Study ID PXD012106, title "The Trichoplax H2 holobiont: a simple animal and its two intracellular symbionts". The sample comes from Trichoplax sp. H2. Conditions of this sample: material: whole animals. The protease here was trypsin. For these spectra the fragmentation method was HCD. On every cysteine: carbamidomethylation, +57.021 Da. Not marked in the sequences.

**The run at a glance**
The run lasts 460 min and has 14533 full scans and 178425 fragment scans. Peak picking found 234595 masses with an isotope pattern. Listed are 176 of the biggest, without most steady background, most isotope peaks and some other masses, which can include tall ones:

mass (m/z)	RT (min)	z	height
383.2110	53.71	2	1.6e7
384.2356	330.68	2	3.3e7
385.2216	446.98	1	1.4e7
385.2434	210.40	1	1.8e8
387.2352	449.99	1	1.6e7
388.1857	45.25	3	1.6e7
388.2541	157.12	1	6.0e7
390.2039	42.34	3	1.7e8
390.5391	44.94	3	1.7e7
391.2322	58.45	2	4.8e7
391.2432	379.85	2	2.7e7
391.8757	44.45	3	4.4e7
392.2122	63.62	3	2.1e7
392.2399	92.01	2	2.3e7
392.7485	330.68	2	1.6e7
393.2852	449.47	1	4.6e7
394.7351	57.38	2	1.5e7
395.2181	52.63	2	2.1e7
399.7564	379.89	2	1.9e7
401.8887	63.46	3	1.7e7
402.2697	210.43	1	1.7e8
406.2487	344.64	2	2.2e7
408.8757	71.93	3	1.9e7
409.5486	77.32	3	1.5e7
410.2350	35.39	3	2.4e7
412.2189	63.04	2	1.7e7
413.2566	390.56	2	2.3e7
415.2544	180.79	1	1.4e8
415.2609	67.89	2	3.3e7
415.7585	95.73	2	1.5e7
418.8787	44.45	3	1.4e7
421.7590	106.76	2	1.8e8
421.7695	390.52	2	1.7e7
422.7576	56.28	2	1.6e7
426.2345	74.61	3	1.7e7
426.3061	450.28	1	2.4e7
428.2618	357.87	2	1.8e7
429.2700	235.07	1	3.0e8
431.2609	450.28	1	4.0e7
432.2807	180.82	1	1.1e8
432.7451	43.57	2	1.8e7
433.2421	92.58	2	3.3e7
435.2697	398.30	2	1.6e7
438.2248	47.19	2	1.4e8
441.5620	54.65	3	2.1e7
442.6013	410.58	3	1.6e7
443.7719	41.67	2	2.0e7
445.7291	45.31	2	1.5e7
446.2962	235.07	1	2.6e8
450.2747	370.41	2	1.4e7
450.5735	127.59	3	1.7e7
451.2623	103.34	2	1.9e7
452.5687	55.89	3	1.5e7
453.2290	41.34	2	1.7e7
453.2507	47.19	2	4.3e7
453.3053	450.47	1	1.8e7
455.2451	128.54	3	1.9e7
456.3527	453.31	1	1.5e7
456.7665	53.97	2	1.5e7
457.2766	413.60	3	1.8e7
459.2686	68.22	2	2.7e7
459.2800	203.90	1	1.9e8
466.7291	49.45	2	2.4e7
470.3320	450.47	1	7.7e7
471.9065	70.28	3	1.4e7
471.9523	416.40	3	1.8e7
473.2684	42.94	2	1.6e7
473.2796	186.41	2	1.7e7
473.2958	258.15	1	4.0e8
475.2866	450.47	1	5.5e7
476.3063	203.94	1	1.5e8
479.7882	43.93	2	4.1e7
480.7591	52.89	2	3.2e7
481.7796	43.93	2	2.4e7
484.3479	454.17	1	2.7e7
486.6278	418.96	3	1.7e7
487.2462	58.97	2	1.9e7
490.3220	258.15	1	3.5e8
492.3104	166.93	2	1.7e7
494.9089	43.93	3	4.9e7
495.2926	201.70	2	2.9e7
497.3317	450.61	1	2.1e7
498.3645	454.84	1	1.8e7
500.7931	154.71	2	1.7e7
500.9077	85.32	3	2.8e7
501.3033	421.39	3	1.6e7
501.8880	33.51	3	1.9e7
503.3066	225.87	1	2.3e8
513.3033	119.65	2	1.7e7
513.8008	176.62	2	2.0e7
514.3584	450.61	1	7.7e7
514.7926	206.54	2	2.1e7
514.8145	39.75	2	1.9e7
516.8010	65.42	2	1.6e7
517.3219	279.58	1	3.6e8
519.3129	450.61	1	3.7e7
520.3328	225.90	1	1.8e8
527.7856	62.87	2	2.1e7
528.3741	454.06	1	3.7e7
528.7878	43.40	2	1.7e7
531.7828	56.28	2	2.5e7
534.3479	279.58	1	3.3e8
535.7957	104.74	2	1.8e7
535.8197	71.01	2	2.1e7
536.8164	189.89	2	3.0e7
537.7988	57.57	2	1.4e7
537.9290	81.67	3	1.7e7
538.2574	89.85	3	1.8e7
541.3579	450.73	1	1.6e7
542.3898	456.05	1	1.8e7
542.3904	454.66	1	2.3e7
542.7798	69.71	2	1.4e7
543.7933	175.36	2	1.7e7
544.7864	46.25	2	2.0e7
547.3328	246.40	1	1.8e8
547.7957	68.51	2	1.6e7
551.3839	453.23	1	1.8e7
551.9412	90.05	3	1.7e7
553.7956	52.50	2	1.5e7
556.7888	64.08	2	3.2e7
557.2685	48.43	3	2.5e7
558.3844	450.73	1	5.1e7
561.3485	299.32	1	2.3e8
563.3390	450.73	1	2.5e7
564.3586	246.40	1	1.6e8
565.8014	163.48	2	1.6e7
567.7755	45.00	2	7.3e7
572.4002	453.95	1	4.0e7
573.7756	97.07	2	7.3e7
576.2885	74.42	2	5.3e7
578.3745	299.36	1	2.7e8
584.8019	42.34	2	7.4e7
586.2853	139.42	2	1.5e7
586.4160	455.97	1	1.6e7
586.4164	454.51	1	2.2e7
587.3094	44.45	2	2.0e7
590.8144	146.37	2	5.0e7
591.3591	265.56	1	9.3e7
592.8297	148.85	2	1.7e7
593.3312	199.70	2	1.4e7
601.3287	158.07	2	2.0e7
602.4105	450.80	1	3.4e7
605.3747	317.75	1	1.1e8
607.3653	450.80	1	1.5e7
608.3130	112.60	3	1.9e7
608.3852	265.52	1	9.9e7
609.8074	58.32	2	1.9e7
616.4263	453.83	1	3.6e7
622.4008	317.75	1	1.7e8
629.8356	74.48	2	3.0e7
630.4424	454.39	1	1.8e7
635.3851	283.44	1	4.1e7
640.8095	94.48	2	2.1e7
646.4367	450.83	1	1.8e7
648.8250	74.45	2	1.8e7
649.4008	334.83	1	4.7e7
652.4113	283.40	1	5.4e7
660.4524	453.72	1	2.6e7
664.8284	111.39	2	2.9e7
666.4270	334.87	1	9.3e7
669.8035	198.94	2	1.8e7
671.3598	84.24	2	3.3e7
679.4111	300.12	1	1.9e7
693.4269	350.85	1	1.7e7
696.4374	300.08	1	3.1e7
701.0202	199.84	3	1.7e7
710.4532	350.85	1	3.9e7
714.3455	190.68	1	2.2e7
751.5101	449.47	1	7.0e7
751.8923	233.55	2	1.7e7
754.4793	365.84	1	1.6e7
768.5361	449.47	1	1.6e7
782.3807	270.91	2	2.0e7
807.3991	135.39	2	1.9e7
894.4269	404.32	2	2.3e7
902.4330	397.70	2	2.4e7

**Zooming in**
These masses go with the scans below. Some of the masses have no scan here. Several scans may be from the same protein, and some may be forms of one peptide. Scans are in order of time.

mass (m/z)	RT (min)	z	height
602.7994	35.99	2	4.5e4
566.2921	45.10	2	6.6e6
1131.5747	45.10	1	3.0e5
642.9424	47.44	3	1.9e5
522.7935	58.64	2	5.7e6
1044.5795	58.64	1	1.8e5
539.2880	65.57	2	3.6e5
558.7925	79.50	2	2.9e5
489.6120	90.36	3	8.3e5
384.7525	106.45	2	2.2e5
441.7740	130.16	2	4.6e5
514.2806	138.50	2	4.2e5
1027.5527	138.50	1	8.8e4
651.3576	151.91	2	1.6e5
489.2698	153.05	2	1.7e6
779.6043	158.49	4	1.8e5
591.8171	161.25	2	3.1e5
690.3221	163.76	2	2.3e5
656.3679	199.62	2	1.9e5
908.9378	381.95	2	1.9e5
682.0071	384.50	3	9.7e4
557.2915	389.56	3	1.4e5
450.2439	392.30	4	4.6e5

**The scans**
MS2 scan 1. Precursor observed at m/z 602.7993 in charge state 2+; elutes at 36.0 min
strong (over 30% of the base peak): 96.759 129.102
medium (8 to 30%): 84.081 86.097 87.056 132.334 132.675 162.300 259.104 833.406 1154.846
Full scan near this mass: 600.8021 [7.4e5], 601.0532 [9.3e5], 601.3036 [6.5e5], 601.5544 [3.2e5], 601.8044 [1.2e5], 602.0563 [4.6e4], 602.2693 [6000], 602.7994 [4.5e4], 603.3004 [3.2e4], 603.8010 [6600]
Interpretation: KNECPICRK
Reliability: 60%
Not ruled out: none close
From: RING-type domain-containing protein (TRIADDRAFT_58523, B3S2X9, Trichoplax adhaerens), if the peptide is right
Fragment ions:
mz,ion
84.081,immonium K-17
86.097,immonium L/I
87.056,immonium N
129.102,y1-18
833.406,y6

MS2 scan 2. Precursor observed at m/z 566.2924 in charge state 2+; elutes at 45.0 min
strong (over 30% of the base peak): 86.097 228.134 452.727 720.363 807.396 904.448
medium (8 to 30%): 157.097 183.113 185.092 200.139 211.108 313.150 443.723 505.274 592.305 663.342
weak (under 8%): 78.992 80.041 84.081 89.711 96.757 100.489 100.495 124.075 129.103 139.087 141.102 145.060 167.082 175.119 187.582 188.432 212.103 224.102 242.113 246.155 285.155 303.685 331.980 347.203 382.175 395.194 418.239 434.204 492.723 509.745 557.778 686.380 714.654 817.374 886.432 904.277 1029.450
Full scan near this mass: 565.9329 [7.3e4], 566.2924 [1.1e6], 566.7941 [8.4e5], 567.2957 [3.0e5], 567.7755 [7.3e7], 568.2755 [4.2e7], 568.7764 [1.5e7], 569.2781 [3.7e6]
Interpretation: INPSGASSATAR
Reliability: 99%
Not ruled out: none close
From: Lysozyme g (TRIADDRAFT_63166, B3RIZ1, Trichoplax adhaerens)
Fragment ions:
mz,ion
86.097,immonium L/I
145.060,SG internal
157.097,PS-28 internal
167.082,PS-18 internal
175.119,y1
185.092,PS internal
200.139,a2
211.108,b2-17
212.103,NP internal
224.102,PSG-18 internal
228.134,b2
242.113,PSG internal
246.155,y2
313.150,PSGA internal
347.203,y3
395.194,b4-17
418.239,y4
443.723,y10-18^2+
452.727,y10^2+
505.274,y5
509.745,y11^2+
557.778,prec-17^2+
592.305,y6
663.342,y7
720.363,y8
807.396,y9
886.432,b10
904.448,y10

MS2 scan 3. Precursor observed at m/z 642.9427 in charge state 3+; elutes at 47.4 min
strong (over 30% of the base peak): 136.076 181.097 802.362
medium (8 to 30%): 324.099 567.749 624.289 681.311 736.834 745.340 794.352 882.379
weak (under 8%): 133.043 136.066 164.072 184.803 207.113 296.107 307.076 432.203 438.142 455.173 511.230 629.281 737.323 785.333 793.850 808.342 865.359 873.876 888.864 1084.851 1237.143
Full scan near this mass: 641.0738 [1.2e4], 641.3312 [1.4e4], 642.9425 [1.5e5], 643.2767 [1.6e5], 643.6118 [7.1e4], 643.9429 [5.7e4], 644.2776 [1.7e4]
Interpretation: YCNQNLNSCANRPCR
Reliability: 99%
Not ruled out: none close
From: EGF-like domain-containing protein (TRIADDRAFT_57305, B3RZ28, Trichoplax adhaerens)
Fragment ions:
mz,ion
133.043,immonium C(cam)
136.076,immonium Y
296.107,a2
324.099,b2
432.203,y3
438.142,b3
567.749,y9^2+
624.289,y10^2+
681.311,y11^2+
736.834,y12-17^2+
745.340,y12^2+
793.850,y13-17^2+
794.352,y13-17^2+ isotope
802.362,y13^2+
882.379,y14^2+

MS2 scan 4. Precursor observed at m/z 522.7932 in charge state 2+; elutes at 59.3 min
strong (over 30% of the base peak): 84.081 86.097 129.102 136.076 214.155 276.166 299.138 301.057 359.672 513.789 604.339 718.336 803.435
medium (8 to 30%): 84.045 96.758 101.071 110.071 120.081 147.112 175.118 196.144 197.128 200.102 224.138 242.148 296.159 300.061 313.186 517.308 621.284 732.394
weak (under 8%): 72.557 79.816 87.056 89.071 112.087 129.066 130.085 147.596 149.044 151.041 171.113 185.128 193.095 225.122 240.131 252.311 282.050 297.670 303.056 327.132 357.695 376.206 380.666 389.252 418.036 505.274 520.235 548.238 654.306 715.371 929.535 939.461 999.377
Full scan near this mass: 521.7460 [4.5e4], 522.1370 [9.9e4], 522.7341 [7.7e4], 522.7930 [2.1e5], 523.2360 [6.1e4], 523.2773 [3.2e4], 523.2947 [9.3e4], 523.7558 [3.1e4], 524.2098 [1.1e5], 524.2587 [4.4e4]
Interpretation: QLAQSGAITR
Reliability: 99%
Not ruled out: none close
From: glutathione transferase (TRIADDRAFT_63817, B3RU76, Trichoplax adhaerens)
Fragment ions:
mz,ion
84.045,immonium Q-17
86.097,immonium L/I
101.071,a1
112.087,immonium R-17
129.066,GA internal
175.118,y1
185.128,LA internal
200.102,AQ internal
214.155,a2
224.138,b2-18
225.122,b2-17
242.148,b2
276.166,y2
296.159,b3-17
313.186,b3
357.695,y7-18^2+
389.252,y3
513.789,prec-18^2+
517.308,y5
604.339,y6
715.371,y7-17
732.394,y7
803.435,y8

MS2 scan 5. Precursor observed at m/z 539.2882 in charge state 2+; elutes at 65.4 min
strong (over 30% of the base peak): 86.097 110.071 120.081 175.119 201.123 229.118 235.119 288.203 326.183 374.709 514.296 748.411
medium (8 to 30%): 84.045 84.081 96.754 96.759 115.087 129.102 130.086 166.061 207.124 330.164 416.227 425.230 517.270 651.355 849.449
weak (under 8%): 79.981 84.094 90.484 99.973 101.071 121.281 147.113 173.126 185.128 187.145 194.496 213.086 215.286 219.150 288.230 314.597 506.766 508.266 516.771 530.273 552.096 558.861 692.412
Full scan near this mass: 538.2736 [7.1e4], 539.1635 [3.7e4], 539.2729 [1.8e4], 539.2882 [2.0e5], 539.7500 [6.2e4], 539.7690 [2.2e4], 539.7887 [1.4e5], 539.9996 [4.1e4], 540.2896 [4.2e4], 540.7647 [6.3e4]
Interpretation: VETPHPEIR
Reliability: 99%
Not ruled out: none close
From: glutathione transferase (TRIADDRAFT_63817, B3RU76, Trichoplax adhaerens)
Fragment ions:
mz,ion
84.045,immonium E-18
86.097,immonium L/I
110.071,immonium H
175.119,y1
201.123,a2
207.124,PH-28 internal
229.118,b2
235.119,PH internal
288.203,y2
326.183,y5^2+
330.164,b3
374.709,y6^2+
416.227,y7-18^2+
425.230,y7^2+
514.296,y4
530.273,prec-18^2+
651.355,y5
748.411,y6
849.449,y7

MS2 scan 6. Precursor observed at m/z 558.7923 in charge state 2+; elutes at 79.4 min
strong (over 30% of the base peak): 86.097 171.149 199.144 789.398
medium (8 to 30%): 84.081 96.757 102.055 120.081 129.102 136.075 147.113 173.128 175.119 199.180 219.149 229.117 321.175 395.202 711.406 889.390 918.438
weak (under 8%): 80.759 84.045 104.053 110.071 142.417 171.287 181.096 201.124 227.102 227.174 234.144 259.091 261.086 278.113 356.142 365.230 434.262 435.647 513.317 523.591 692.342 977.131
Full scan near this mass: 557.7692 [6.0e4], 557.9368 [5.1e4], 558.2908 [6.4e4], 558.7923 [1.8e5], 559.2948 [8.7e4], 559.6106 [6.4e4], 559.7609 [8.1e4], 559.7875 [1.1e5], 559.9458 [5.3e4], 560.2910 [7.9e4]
Interpretation: VVEPEEISSK
Reliability: 99%
Not ruled out: none close
From: Methanethiol oxidase (TRIADDRAFT_19817, B3RMA7, Trichoplax adhaerens)
Fragment ions:
mz,ion
84.045,immonium E-18
84.081,immonium K-17
86.097,immonium L/I
102.055,immonium E
129.102,y1-18
147.113,y1
171.149,a2
173.128,IS-28 internal
199.144,b2
201.124,IS internal
227.102,EP internal
229.117,VE internal
234.144,y2
259.091,EE internal
321.175,y3
356.142,EPE internal
395.202,y7^2+
434.262,y4
692.342,y6
789.398,y7
918.438,y8

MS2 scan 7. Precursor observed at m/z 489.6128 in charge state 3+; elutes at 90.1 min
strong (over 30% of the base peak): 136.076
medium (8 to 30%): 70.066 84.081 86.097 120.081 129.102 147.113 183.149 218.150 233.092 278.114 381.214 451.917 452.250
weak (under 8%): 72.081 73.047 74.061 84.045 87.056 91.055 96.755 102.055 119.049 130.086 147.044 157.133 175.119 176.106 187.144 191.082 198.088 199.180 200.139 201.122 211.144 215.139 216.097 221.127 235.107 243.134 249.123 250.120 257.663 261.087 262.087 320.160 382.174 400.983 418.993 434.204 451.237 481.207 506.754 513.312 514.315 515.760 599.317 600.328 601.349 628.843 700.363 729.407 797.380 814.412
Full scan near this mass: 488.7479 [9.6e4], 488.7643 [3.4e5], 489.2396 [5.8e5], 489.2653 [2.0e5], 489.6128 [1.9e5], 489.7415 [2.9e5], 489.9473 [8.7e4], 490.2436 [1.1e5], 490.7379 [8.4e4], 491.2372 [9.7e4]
Interpretation: IPLIEPDEEKRK
Reliability: 90%
Not ruled out: none close
From: glutathione transferase (TRIADDRAFT_63817, B3RU76, Trichoplax adhaerens)
Fragment ions:
mz,ion
70.066,immonium P
74.061,y1^2+
84.045,immonium E-18
84.081,immonium K-17
86.097,immonium L/I
102.055,immonium E
129.102,y1-18
130.086,y1-17
147.113,y1
183.149,a2
211.144,b2
451.237,y7^2+
451.917,y11^3+
506.754,y8-18^2+
515.760,y8^2+
628.843,y10^2+
Looks chimeric with: YNTFAYAK (2+, m/z 489.24): y2 218.150, b2 278.114, y3 381.214, y4 452.250, y5 599.317, y6 700.363, y7 814.412

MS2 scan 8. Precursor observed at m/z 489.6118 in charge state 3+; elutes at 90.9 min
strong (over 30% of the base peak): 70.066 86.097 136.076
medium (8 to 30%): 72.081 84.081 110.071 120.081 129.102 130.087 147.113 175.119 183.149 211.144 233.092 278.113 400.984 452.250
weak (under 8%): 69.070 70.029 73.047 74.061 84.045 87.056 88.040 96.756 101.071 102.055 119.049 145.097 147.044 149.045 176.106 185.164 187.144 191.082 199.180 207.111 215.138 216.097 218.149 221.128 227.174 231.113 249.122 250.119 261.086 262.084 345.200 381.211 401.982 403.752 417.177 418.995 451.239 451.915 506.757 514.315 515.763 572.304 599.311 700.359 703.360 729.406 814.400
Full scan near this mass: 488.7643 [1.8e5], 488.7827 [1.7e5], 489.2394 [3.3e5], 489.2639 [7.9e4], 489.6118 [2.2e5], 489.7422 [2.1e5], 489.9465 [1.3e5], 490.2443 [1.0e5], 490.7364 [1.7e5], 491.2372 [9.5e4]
Same precursor as scan 7. Recurring here: scan 7's b2, y1, y1^2+, y7^2+, y8^2+ and y11^3+.
Interpretation: IPLIEPDEEKRK
Reliability: 99%
Not ruled out: none close
From: glutathione transferase (TRIADDRAFT_63817, B3RU76, Trichoplax adhaerens)
Fragment ions:
mz,ion
70.066,immonium P
74.061,y1^2+
84.045,immonium E-18
84.081,immonium K-17
86.097,immonium L/I
88.040,immonium D
102.055,immonium E
129.102,y1-18
130.087,y1-17
147.113,y1
183.149,a2
211.144,b2
345.200,y5^2+
451.239,y7^2+
451.915,y11^3+
506.757,y8-18^2+
515.763,y8^2+
572.304,y9^2+

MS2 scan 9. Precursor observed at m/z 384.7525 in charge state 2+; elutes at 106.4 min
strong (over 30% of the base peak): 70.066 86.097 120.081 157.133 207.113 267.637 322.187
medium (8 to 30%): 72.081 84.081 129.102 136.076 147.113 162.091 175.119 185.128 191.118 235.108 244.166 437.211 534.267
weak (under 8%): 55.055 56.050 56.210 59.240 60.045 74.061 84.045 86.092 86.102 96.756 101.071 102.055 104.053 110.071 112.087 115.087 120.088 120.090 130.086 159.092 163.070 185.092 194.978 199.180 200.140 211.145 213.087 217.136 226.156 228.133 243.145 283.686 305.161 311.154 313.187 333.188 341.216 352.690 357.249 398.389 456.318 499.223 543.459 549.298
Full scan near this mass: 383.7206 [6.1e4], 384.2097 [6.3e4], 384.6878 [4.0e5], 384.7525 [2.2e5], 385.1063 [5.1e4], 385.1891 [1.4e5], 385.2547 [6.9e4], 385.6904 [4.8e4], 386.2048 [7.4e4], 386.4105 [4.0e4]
Interpretation: AIQVLPK
Reliability: 95%
Not ruled out: none close
From: Methanethiol oxidase (TRIADDRAFT_19817, B3RMA7, Trichoplax adhaerens)
Fragment ions:
mz,ion
70.066,immonium P
72.081,immonium V
84.045,immonium Q-17
84.081,immonium K-17
86.097,immonium L/I
101.071,immonium Q
129.102,y1-18
130.086,y1-17
147.113,y1
157.133,a2
185.128,b2
226.156,y2-18
244.166,y2
313.187,b3
341.216,IQV internal
357.249,y3
456.318,y4

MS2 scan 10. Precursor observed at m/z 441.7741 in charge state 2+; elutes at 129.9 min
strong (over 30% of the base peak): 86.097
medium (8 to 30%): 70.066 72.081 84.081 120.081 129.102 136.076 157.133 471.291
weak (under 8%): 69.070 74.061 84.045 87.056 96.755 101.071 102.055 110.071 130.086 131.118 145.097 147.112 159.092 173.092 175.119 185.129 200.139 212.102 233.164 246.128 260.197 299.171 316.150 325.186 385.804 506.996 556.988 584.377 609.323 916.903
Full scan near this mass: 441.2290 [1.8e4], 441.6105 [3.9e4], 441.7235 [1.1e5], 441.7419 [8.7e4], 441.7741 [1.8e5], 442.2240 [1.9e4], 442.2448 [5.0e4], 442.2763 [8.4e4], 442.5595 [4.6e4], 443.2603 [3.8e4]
Interpretation: IANLPNIK
Reliability: 98%
Not ruled out: none close
From: glutathione transferase (TRIADDRAFT_60170, B3S7H8, Trichoplax adhaerens)
Fragment ions:
mz,ion
70.066,immonium P
84.081,immonium K-17
86.097,immonium L/I
87.056,immonium N
129.102,y1-18
130.086,y1-17
147.112,y1
157.133,a2
185.129,b2
212.102,PN internal
260.197,y2
299.171,b3
325.186,NLP internal
471.291,y4
584.377,y5

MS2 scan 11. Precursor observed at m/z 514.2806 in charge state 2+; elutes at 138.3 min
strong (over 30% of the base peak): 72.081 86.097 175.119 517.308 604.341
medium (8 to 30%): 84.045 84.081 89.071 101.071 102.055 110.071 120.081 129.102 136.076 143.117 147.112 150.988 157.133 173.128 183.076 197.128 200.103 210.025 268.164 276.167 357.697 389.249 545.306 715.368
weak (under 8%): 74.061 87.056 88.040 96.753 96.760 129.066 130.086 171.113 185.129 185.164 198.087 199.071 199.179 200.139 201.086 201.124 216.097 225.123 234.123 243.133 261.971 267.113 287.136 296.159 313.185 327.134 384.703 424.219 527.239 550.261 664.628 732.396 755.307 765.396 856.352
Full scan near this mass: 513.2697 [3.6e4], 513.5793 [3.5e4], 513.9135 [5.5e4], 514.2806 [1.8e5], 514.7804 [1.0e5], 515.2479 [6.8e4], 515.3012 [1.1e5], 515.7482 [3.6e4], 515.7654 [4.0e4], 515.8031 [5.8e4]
Against scan 4, this peptide measures about 17.03 Da lighter. Shared peaks include scan 4's y1, y2, y3, y5, y6 and y7. Moved by the same mass: that scan's b2 to 225.123, b3 to 296.159.
Interpretation: (-17.03)-QLAQSGAITR
Reliability: 99%
Not ruled out: none close
From: glutathione transferase (TRIADDRAFT_63817, B3RU76, Trichoplax adhaerens)
Fragment ions:
mz,ion
74.061,immonium T
84.045,a1
86.097,immonium L/I
101.071,immonium Q
129.066,GA internal
157.133,LA-28 internal
175.119,y1
185.129,LA internal
197.128,a2
198.087,QS-18 internal
200.103,AQ internal
216.097,QS internal
225.123,b2
268.164,a3
276.167,y2
287.136,AQS internal
296.159,b3
313.185,LAQ internal
357.697,y7-18^2+
389.249,y3
424.219,b4
517.308,y5
550.261,b6-18
604.341,y6
715.368,y7-17
732.396,y7

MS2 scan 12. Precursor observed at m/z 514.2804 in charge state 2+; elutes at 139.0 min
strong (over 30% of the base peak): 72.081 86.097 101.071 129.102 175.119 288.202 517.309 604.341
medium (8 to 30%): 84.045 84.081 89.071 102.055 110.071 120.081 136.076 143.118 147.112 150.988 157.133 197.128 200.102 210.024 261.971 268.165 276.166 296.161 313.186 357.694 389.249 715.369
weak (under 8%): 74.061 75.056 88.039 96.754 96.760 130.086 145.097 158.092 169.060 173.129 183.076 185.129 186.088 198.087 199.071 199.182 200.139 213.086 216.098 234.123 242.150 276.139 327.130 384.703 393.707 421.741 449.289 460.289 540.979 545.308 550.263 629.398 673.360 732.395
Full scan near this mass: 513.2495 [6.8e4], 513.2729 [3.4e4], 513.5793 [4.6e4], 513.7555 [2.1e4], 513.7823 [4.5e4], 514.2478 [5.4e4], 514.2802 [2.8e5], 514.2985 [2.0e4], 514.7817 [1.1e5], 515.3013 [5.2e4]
Same precursor as scan 11. Shared peaks include scan 11's b3, y1, y2, y3, y5, y6 and y7.
Interpretation: (-17.03)-QLAQSGAITR
Reliability: 99%
Not ruled out: none close
From: glutathione transferase (TRIADDRAFT_63817, B3RU76, Trichoplax adhaerens)
Fragment ions:
mz,ion
74.061,immonium T
84.045,a1
86.097,immonium L/I
101.071,immonium Q
157.133,LA-28 internal
158.092,y1-17
175.119,y1
185.129,LA internal
197.128,a2
198.087,QS-18 internal
200.102,AQ internal
216.098,QS internal
242.150,GAI internal
268.165,a3
276.166,y2
296.161,b3
313.186,LAQ internal
357.694,y7-18^2+
389.249,y3
393.707,y8-17^2+
460.289,y4
517.309,y5
550.263,b6-18
604.341,y6
715.369,y7-17
732.395,y7

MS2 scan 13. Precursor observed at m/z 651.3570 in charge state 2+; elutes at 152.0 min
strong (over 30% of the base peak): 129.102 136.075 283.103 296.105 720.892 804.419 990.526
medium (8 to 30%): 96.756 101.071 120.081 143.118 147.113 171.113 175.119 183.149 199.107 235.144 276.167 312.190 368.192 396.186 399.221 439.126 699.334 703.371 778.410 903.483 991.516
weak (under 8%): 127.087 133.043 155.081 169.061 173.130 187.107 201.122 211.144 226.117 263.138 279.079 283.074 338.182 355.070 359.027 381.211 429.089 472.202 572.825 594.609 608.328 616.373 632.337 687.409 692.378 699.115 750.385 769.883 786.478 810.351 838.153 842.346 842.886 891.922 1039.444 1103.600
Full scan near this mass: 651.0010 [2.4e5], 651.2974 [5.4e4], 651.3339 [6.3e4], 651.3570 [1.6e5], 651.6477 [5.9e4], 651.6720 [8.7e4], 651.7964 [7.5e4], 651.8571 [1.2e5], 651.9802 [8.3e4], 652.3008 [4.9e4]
Interpretation: TPISVTAIQDTR
Reliability: 99%
Not ruled out: none close
From: EGF-like domain-containing protein (TRIADDRAFT_57305, B3RZ28, Trichoplax adhaerens)
Fragment ions:
mz,ion
101.071,immonium Q
171.113,a2
175.119,y1
199.107,b2
276.167,y2
312.190,b3
381.211,b4-18
399.221,b4
632.337,y5
703.371,y6
804.419,y7
903.483,y8
990.526,y9
1103.600,y10

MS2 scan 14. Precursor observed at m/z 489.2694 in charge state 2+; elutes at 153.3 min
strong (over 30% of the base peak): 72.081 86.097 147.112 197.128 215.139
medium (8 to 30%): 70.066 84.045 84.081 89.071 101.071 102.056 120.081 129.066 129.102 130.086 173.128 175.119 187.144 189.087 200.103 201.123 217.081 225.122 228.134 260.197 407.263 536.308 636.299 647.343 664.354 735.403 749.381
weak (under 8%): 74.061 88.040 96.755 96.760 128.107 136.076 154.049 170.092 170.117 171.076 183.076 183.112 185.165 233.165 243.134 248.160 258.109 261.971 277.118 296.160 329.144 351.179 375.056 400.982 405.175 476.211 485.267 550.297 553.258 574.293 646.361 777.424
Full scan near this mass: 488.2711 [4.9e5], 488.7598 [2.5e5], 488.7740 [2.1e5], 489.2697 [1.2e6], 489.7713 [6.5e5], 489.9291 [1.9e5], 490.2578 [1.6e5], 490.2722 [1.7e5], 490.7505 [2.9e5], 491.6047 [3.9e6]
Interpretation: EIAQEFLK
Reliability: 99%
Not ruled out: none close
From: glutathione transferase (TRIADDRAFT_63817, B3RU76, Trichoplax adhaerens)
Fragment ions:
mz,ion
84.045,immonium E-18
84.081,immonium K-17
86.097,immonium L/I
101.071,immonium Q
102.056,a1
120.081,immonium F
129.102,y1-18
130.086,y1-17
147.112,y1
200.103,AQ internal
215.139,a2
225.122,b2-18
243.134,b2
258.109,QE internal
260.197,y2
277.118,EF internal
296.160,b3-18
329.144,AQE internal
405.175,QEF internal
407.263,y3
476.211,AQEF internal
536.308,y4
553.258,b5-18
646.361,y5-18
647.343,y5-17
735.403,y6

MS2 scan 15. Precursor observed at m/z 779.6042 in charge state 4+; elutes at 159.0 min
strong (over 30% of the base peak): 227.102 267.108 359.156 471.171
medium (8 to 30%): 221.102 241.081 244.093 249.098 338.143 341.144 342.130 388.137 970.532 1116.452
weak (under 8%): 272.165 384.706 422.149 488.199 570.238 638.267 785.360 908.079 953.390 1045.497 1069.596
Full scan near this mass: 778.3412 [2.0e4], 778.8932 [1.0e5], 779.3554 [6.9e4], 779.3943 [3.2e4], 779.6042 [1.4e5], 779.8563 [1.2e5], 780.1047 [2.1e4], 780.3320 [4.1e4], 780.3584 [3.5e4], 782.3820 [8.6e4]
Interpretation: no peptide assigned

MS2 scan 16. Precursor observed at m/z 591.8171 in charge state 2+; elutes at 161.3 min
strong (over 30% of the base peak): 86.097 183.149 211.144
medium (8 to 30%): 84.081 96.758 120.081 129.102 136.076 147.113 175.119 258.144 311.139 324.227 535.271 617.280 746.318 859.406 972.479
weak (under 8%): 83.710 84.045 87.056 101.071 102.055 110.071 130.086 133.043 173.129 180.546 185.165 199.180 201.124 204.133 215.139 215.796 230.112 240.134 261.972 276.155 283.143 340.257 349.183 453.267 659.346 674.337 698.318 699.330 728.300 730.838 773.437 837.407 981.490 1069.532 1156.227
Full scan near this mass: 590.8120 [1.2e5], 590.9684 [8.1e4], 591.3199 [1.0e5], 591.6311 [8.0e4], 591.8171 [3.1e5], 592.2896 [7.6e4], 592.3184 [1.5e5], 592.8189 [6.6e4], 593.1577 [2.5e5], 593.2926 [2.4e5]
Interpretation: IPLIEPDEEK
Reliability: 99%
Not ruled out: none close
From: glutathione transferase (TRIADDRAFT_63817, B3RU76, Trichoplax adhaerens)
Fragment ions:
mz,ion
84.045,immonium E-18
84.081,immonium K-17
86.097,immonium L/I
102.055,immonium E
129.102,y1-18
130.086,y1-17
147.113,y1
183.149,a2
211.144,b2
258.144,y2-18
276.155,y2
324.227,b3
453.267,PLIE internal
535.271,y9^2+
617.280,y5
728.300,y6-18
746.318,y6
859.406,y7
972.479,y8
1069.532,y9

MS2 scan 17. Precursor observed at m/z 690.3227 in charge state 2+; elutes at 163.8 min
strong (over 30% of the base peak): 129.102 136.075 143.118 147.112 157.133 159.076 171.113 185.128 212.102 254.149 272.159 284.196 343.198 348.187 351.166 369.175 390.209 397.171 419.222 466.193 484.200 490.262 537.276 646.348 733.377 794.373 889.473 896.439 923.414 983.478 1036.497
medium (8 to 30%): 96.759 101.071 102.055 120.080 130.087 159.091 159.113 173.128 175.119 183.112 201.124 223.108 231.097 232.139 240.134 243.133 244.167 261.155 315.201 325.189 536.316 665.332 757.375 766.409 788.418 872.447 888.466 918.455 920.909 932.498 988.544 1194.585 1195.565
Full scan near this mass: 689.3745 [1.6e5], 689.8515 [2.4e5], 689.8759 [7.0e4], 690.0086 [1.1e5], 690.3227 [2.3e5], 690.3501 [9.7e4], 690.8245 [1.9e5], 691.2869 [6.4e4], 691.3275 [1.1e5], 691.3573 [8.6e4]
Interpretation: (-17.03)-QDGLSYSGVAASNK
Reliability: 99%
Not ruled out: none close
From: Lysozyme g (TRIADDRAFT_63166, B3RIZ1, Trichoplax adhaerens)
Fragment ions:
mz,ion
101.071,immonium Q
129.102,y1-18
130.087,y1-17
136.075,immonium Y
147.112,y1
261.155,y2
348.187,y3
369.175,a4
397.171,b4
419.222,y4
466.193,b5-18
484.200,b5
490.262,y5
646.348,y7
733.377,y8
896.439,y9
983.478,y10
Looks chimeric with: IASALEEQFGTGR (2+, m/z 689.85): y1 175.119, b2 185.128, y2 232.139, b3 272.159, b4 343.198, y4 390.209, y5 537.276, y6 665.332, y7 794.373, y8 923.414, y9 1036.497

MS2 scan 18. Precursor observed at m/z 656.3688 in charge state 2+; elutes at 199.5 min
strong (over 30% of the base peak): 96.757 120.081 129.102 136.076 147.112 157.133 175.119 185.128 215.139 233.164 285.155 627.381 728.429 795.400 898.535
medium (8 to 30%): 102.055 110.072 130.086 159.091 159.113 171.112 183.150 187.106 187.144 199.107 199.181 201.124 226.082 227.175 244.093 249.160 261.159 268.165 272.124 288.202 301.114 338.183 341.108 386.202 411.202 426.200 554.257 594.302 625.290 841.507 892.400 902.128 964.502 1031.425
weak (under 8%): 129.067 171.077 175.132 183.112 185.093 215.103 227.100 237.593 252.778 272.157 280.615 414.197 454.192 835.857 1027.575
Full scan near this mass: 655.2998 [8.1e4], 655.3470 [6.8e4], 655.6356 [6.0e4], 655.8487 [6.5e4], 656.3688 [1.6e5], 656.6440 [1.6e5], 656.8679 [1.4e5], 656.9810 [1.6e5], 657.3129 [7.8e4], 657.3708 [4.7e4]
Interpretation: LGNEGITPLEIR
Reliability: 99%
Not ruled out: none close
From: Methanethiol oxidase (TRIADDRAFT_19817, B3RMA7, Trichoplax adhaerens)
Fragment ions:
mz,ion
102.055,immonium E
171.112,b2
175.119,y1
272.157,GIT internal
285.155,b3
288.202,y2
301.114,GNE internal
386.202,a4
414.197,b4
454.192,b5-17
627.381,y5
728.429,y6
841.507,y7
898.535,y8
1027.575,y9

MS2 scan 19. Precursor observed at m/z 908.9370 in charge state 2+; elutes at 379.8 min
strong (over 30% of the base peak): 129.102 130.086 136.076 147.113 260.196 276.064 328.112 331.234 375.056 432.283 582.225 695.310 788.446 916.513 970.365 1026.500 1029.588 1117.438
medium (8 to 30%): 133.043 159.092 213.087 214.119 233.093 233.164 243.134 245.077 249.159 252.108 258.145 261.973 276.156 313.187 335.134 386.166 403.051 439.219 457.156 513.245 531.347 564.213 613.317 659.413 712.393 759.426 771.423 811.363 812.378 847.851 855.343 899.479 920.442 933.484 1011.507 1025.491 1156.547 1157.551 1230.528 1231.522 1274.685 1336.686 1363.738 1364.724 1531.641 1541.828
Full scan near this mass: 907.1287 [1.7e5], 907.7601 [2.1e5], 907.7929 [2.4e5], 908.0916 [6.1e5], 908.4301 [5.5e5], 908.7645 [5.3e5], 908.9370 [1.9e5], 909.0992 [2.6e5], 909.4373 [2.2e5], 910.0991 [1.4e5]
Interpretation: ADMYSETFIQEIIEK
Reliability: 90%
Not ruled out: none close
From: glutathione transferase (TRIADDRAFT_63817, B3RU76, Trichoplax adhaerens)
Fragment ions:
mz,ion
129.102,y1-18
130.086,y1-17
136.076,immonium Y
147.113,y1
258.145,y2-18
276.156,y2
759.426,y6
1336.686,y11

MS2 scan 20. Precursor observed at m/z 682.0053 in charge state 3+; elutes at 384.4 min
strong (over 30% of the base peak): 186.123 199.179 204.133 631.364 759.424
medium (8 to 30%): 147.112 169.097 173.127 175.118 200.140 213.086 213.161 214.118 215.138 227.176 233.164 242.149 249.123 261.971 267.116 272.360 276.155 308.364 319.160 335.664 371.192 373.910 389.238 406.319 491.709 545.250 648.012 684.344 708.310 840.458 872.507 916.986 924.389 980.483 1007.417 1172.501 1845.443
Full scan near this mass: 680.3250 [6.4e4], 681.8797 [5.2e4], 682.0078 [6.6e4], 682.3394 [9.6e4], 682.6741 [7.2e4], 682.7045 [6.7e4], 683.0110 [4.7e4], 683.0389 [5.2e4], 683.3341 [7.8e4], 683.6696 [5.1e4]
Compared with scan 19, the neutral mass is about 227.13 Da heavier. The peaks in common include scan 19's y1, y2 and y6.
Interpretation: ARADMYSETFIQEIIEK
Reliability: 99%
Not ruled out: none close
From: glutathione transferase (TRIADDRAFT_63817, B3RU76, Trichoplax adhaerens)
Fragment ions:
mz,ion
147.112,y1
276.155,y2
371.192,IQE internal
389.238,y3
545.250,b5
631.364,y5
708.310,b6
759.424,y6
872.507,y7
924.389,b8
1007.417,b9-18
1172.501,b10

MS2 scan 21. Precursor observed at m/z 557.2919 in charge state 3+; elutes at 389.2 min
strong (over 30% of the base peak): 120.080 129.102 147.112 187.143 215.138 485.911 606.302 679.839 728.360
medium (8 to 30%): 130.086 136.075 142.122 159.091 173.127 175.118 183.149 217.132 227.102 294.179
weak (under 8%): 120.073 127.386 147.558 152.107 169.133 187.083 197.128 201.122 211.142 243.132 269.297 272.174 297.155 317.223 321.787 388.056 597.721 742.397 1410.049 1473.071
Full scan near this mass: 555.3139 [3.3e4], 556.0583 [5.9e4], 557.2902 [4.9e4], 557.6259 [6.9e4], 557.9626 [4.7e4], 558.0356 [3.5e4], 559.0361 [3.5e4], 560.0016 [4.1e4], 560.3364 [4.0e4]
Interpretation: LTPFFDRLEEQFK
Reliability: 90%
Not ruled out: none close
From: glutathione transferase (TRIADDRAFT_63817, B3RU76, Trichoplax adhaerens)
Fragment ions:
mz,ion
120.080,immonium F
129.102,y1-18
130.086,y1-17
147.112,y1
187.143,a2
197.128,b2-18
215.138,b2
243.132,LE internal
294.179,y2
485.911,y11^3+
606.302,y9^2+
679.839,y10^2+
728.360,y11^2+

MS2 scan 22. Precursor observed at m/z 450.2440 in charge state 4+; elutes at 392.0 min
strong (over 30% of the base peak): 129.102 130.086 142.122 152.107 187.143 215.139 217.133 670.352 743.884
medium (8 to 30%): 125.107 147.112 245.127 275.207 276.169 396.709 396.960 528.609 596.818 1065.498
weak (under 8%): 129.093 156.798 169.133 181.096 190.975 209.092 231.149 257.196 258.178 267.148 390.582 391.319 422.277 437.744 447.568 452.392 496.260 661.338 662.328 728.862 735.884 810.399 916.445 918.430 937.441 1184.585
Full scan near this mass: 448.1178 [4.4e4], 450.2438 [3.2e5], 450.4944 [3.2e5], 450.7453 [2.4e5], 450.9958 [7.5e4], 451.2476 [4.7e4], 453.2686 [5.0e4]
Relative to scan 21, this peptide measures about 128.09 Da heavier. The peaks in common include scan 21's b2 and y1. Moved by the same mass, divided by the ion's charge: that scan's y2 to 422.277 (y3 here), y9^2+ to 670.352 (y10^2+ here), y10^2+ to 743.884 (y11^2+ here), y11^3+ to 528.609 (y12^3+ here).
Interpretation: LTPFFDRLEEQFKK
Reliability: 99%
Not ruled out: none close
From: glutathione transferase (TRIADDRAFT_63817, B3RU76, Trichoplax adhaerens)
Fragment ions:
mz,ion
129.102,y1-18
130.086,y1-17
147.112,y1
187.143,a2
215.139,b2
217.133,PF-28 internal
245.127,PF internal
257.196,y2-18
258.178,y2-17
275.207,y2
276.169,FK internal
396.709,y12^4+
396.960,y12^4+ isotope
422.277,y3
496.260,y11^3+
528.609,y12^3+
596.818,y9^2+
670.352,y10^2+
743.884,y11^2+

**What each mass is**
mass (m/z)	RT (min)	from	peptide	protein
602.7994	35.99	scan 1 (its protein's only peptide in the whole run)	KNECPICRK (uncertain)	RING-type domain-containing protein (B3S2X9), if the peptide is right (rests on one peptide)
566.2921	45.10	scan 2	INPSGASSATAR	Lysozyme g (B3RIZ1)
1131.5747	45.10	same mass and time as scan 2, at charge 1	INPSGASSATAR	Lysozyme g (B3RIZ1)
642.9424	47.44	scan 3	YCNQNLNSCANRPCR	EGF-like domain-containing protein (B3RZ28)
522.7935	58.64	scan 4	QLAQSGAITR	glutathione transferase (B3RU76)
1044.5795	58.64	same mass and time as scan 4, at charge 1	QLAQSGAITR	glutathione transferase (B3RU76)
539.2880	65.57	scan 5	VETPHPEIR	glutathione transferase (B3RU76)
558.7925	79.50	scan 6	VVEPEEISSK	Methanethiol oxidase (B3RMA7)
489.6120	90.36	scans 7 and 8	IPLIEPDEEKRK	glutathione transferase (B3RU76)
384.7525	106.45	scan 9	AIQVLPK	Methanethiol oxidase (B3RMA7)
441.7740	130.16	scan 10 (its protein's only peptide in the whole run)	IANLPNIK	glutathione transferase (B3S7H8) (rests on one peptide)
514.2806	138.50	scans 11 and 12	(-17.03)-QLAQSGAITR	glutathione transferase (B3RU76)
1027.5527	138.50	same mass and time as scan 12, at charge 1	(-17.03)-QLAQSGAITR	glutathione transferase (B3RU76)
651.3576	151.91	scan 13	TPISVTAIQDTR	EGF-like domain-containing protein (B3RZ28)
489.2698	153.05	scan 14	EIAQEFLK	glutathione transferase (B3RU76)
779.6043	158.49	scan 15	no label	-
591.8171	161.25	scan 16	IPLIEPDEEK	glutathione transferase (B3RU76)
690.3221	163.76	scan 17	(-17.03)-QDGLSYSGVAASNK	Lysozyme g (B3RIZ1)
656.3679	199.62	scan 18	LGNEGITPLEIR	Methanethiol oxidase (B3RMA7)
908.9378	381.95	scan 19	ADMYSETFIQEIIEK	glutathione transferase (B3RU76)
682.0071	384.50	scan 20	ARADMYSETFIQEIIEK	glutathione transferase (B3RU76)
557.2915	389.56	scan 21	LTPFFDRLEEQFK	glutathione transferase (B3RU76)
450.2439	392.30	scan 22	LTPFFDRLEEQFKK	glutathione transferase (B3RU76)

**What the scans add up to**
- Scans 2 and 17: 2 peptides of Lysozyme g (TRIADDRAFT_63166, B3RIZ1, Trichoplax adhaerens). These scans cover residues 3-28 of its 179 residues.
- Scans 3 and 13: 2 peptides of EGF-like domain-containing protein (TRIADDRAFT_57305, B3RZ28, Trichoplax adhaerens). These scans cover residues 504-518 and 975-986 of its 1091 residues.
- Scans 4, 5, 7, 8, 11, 12, 14, 16, 19, 20, 21 and 22: 9 peptides of glutathione transferase (TRIADDRAFT_63817, B3RU76, Trichoplax adhaerens). These scans cover residues 60-69, 86-102, 108-127, 130-143 and 176-184 of its 208 residues.
- Scans 6, 9 and 18: 3 peptides of Methanethiol oxidase (TRIADDRAFT_19817, B3RMA7, Trichoplax adhaerens). These scans cover residues 121-130, 244-255 and 291-297 of its 472 residues.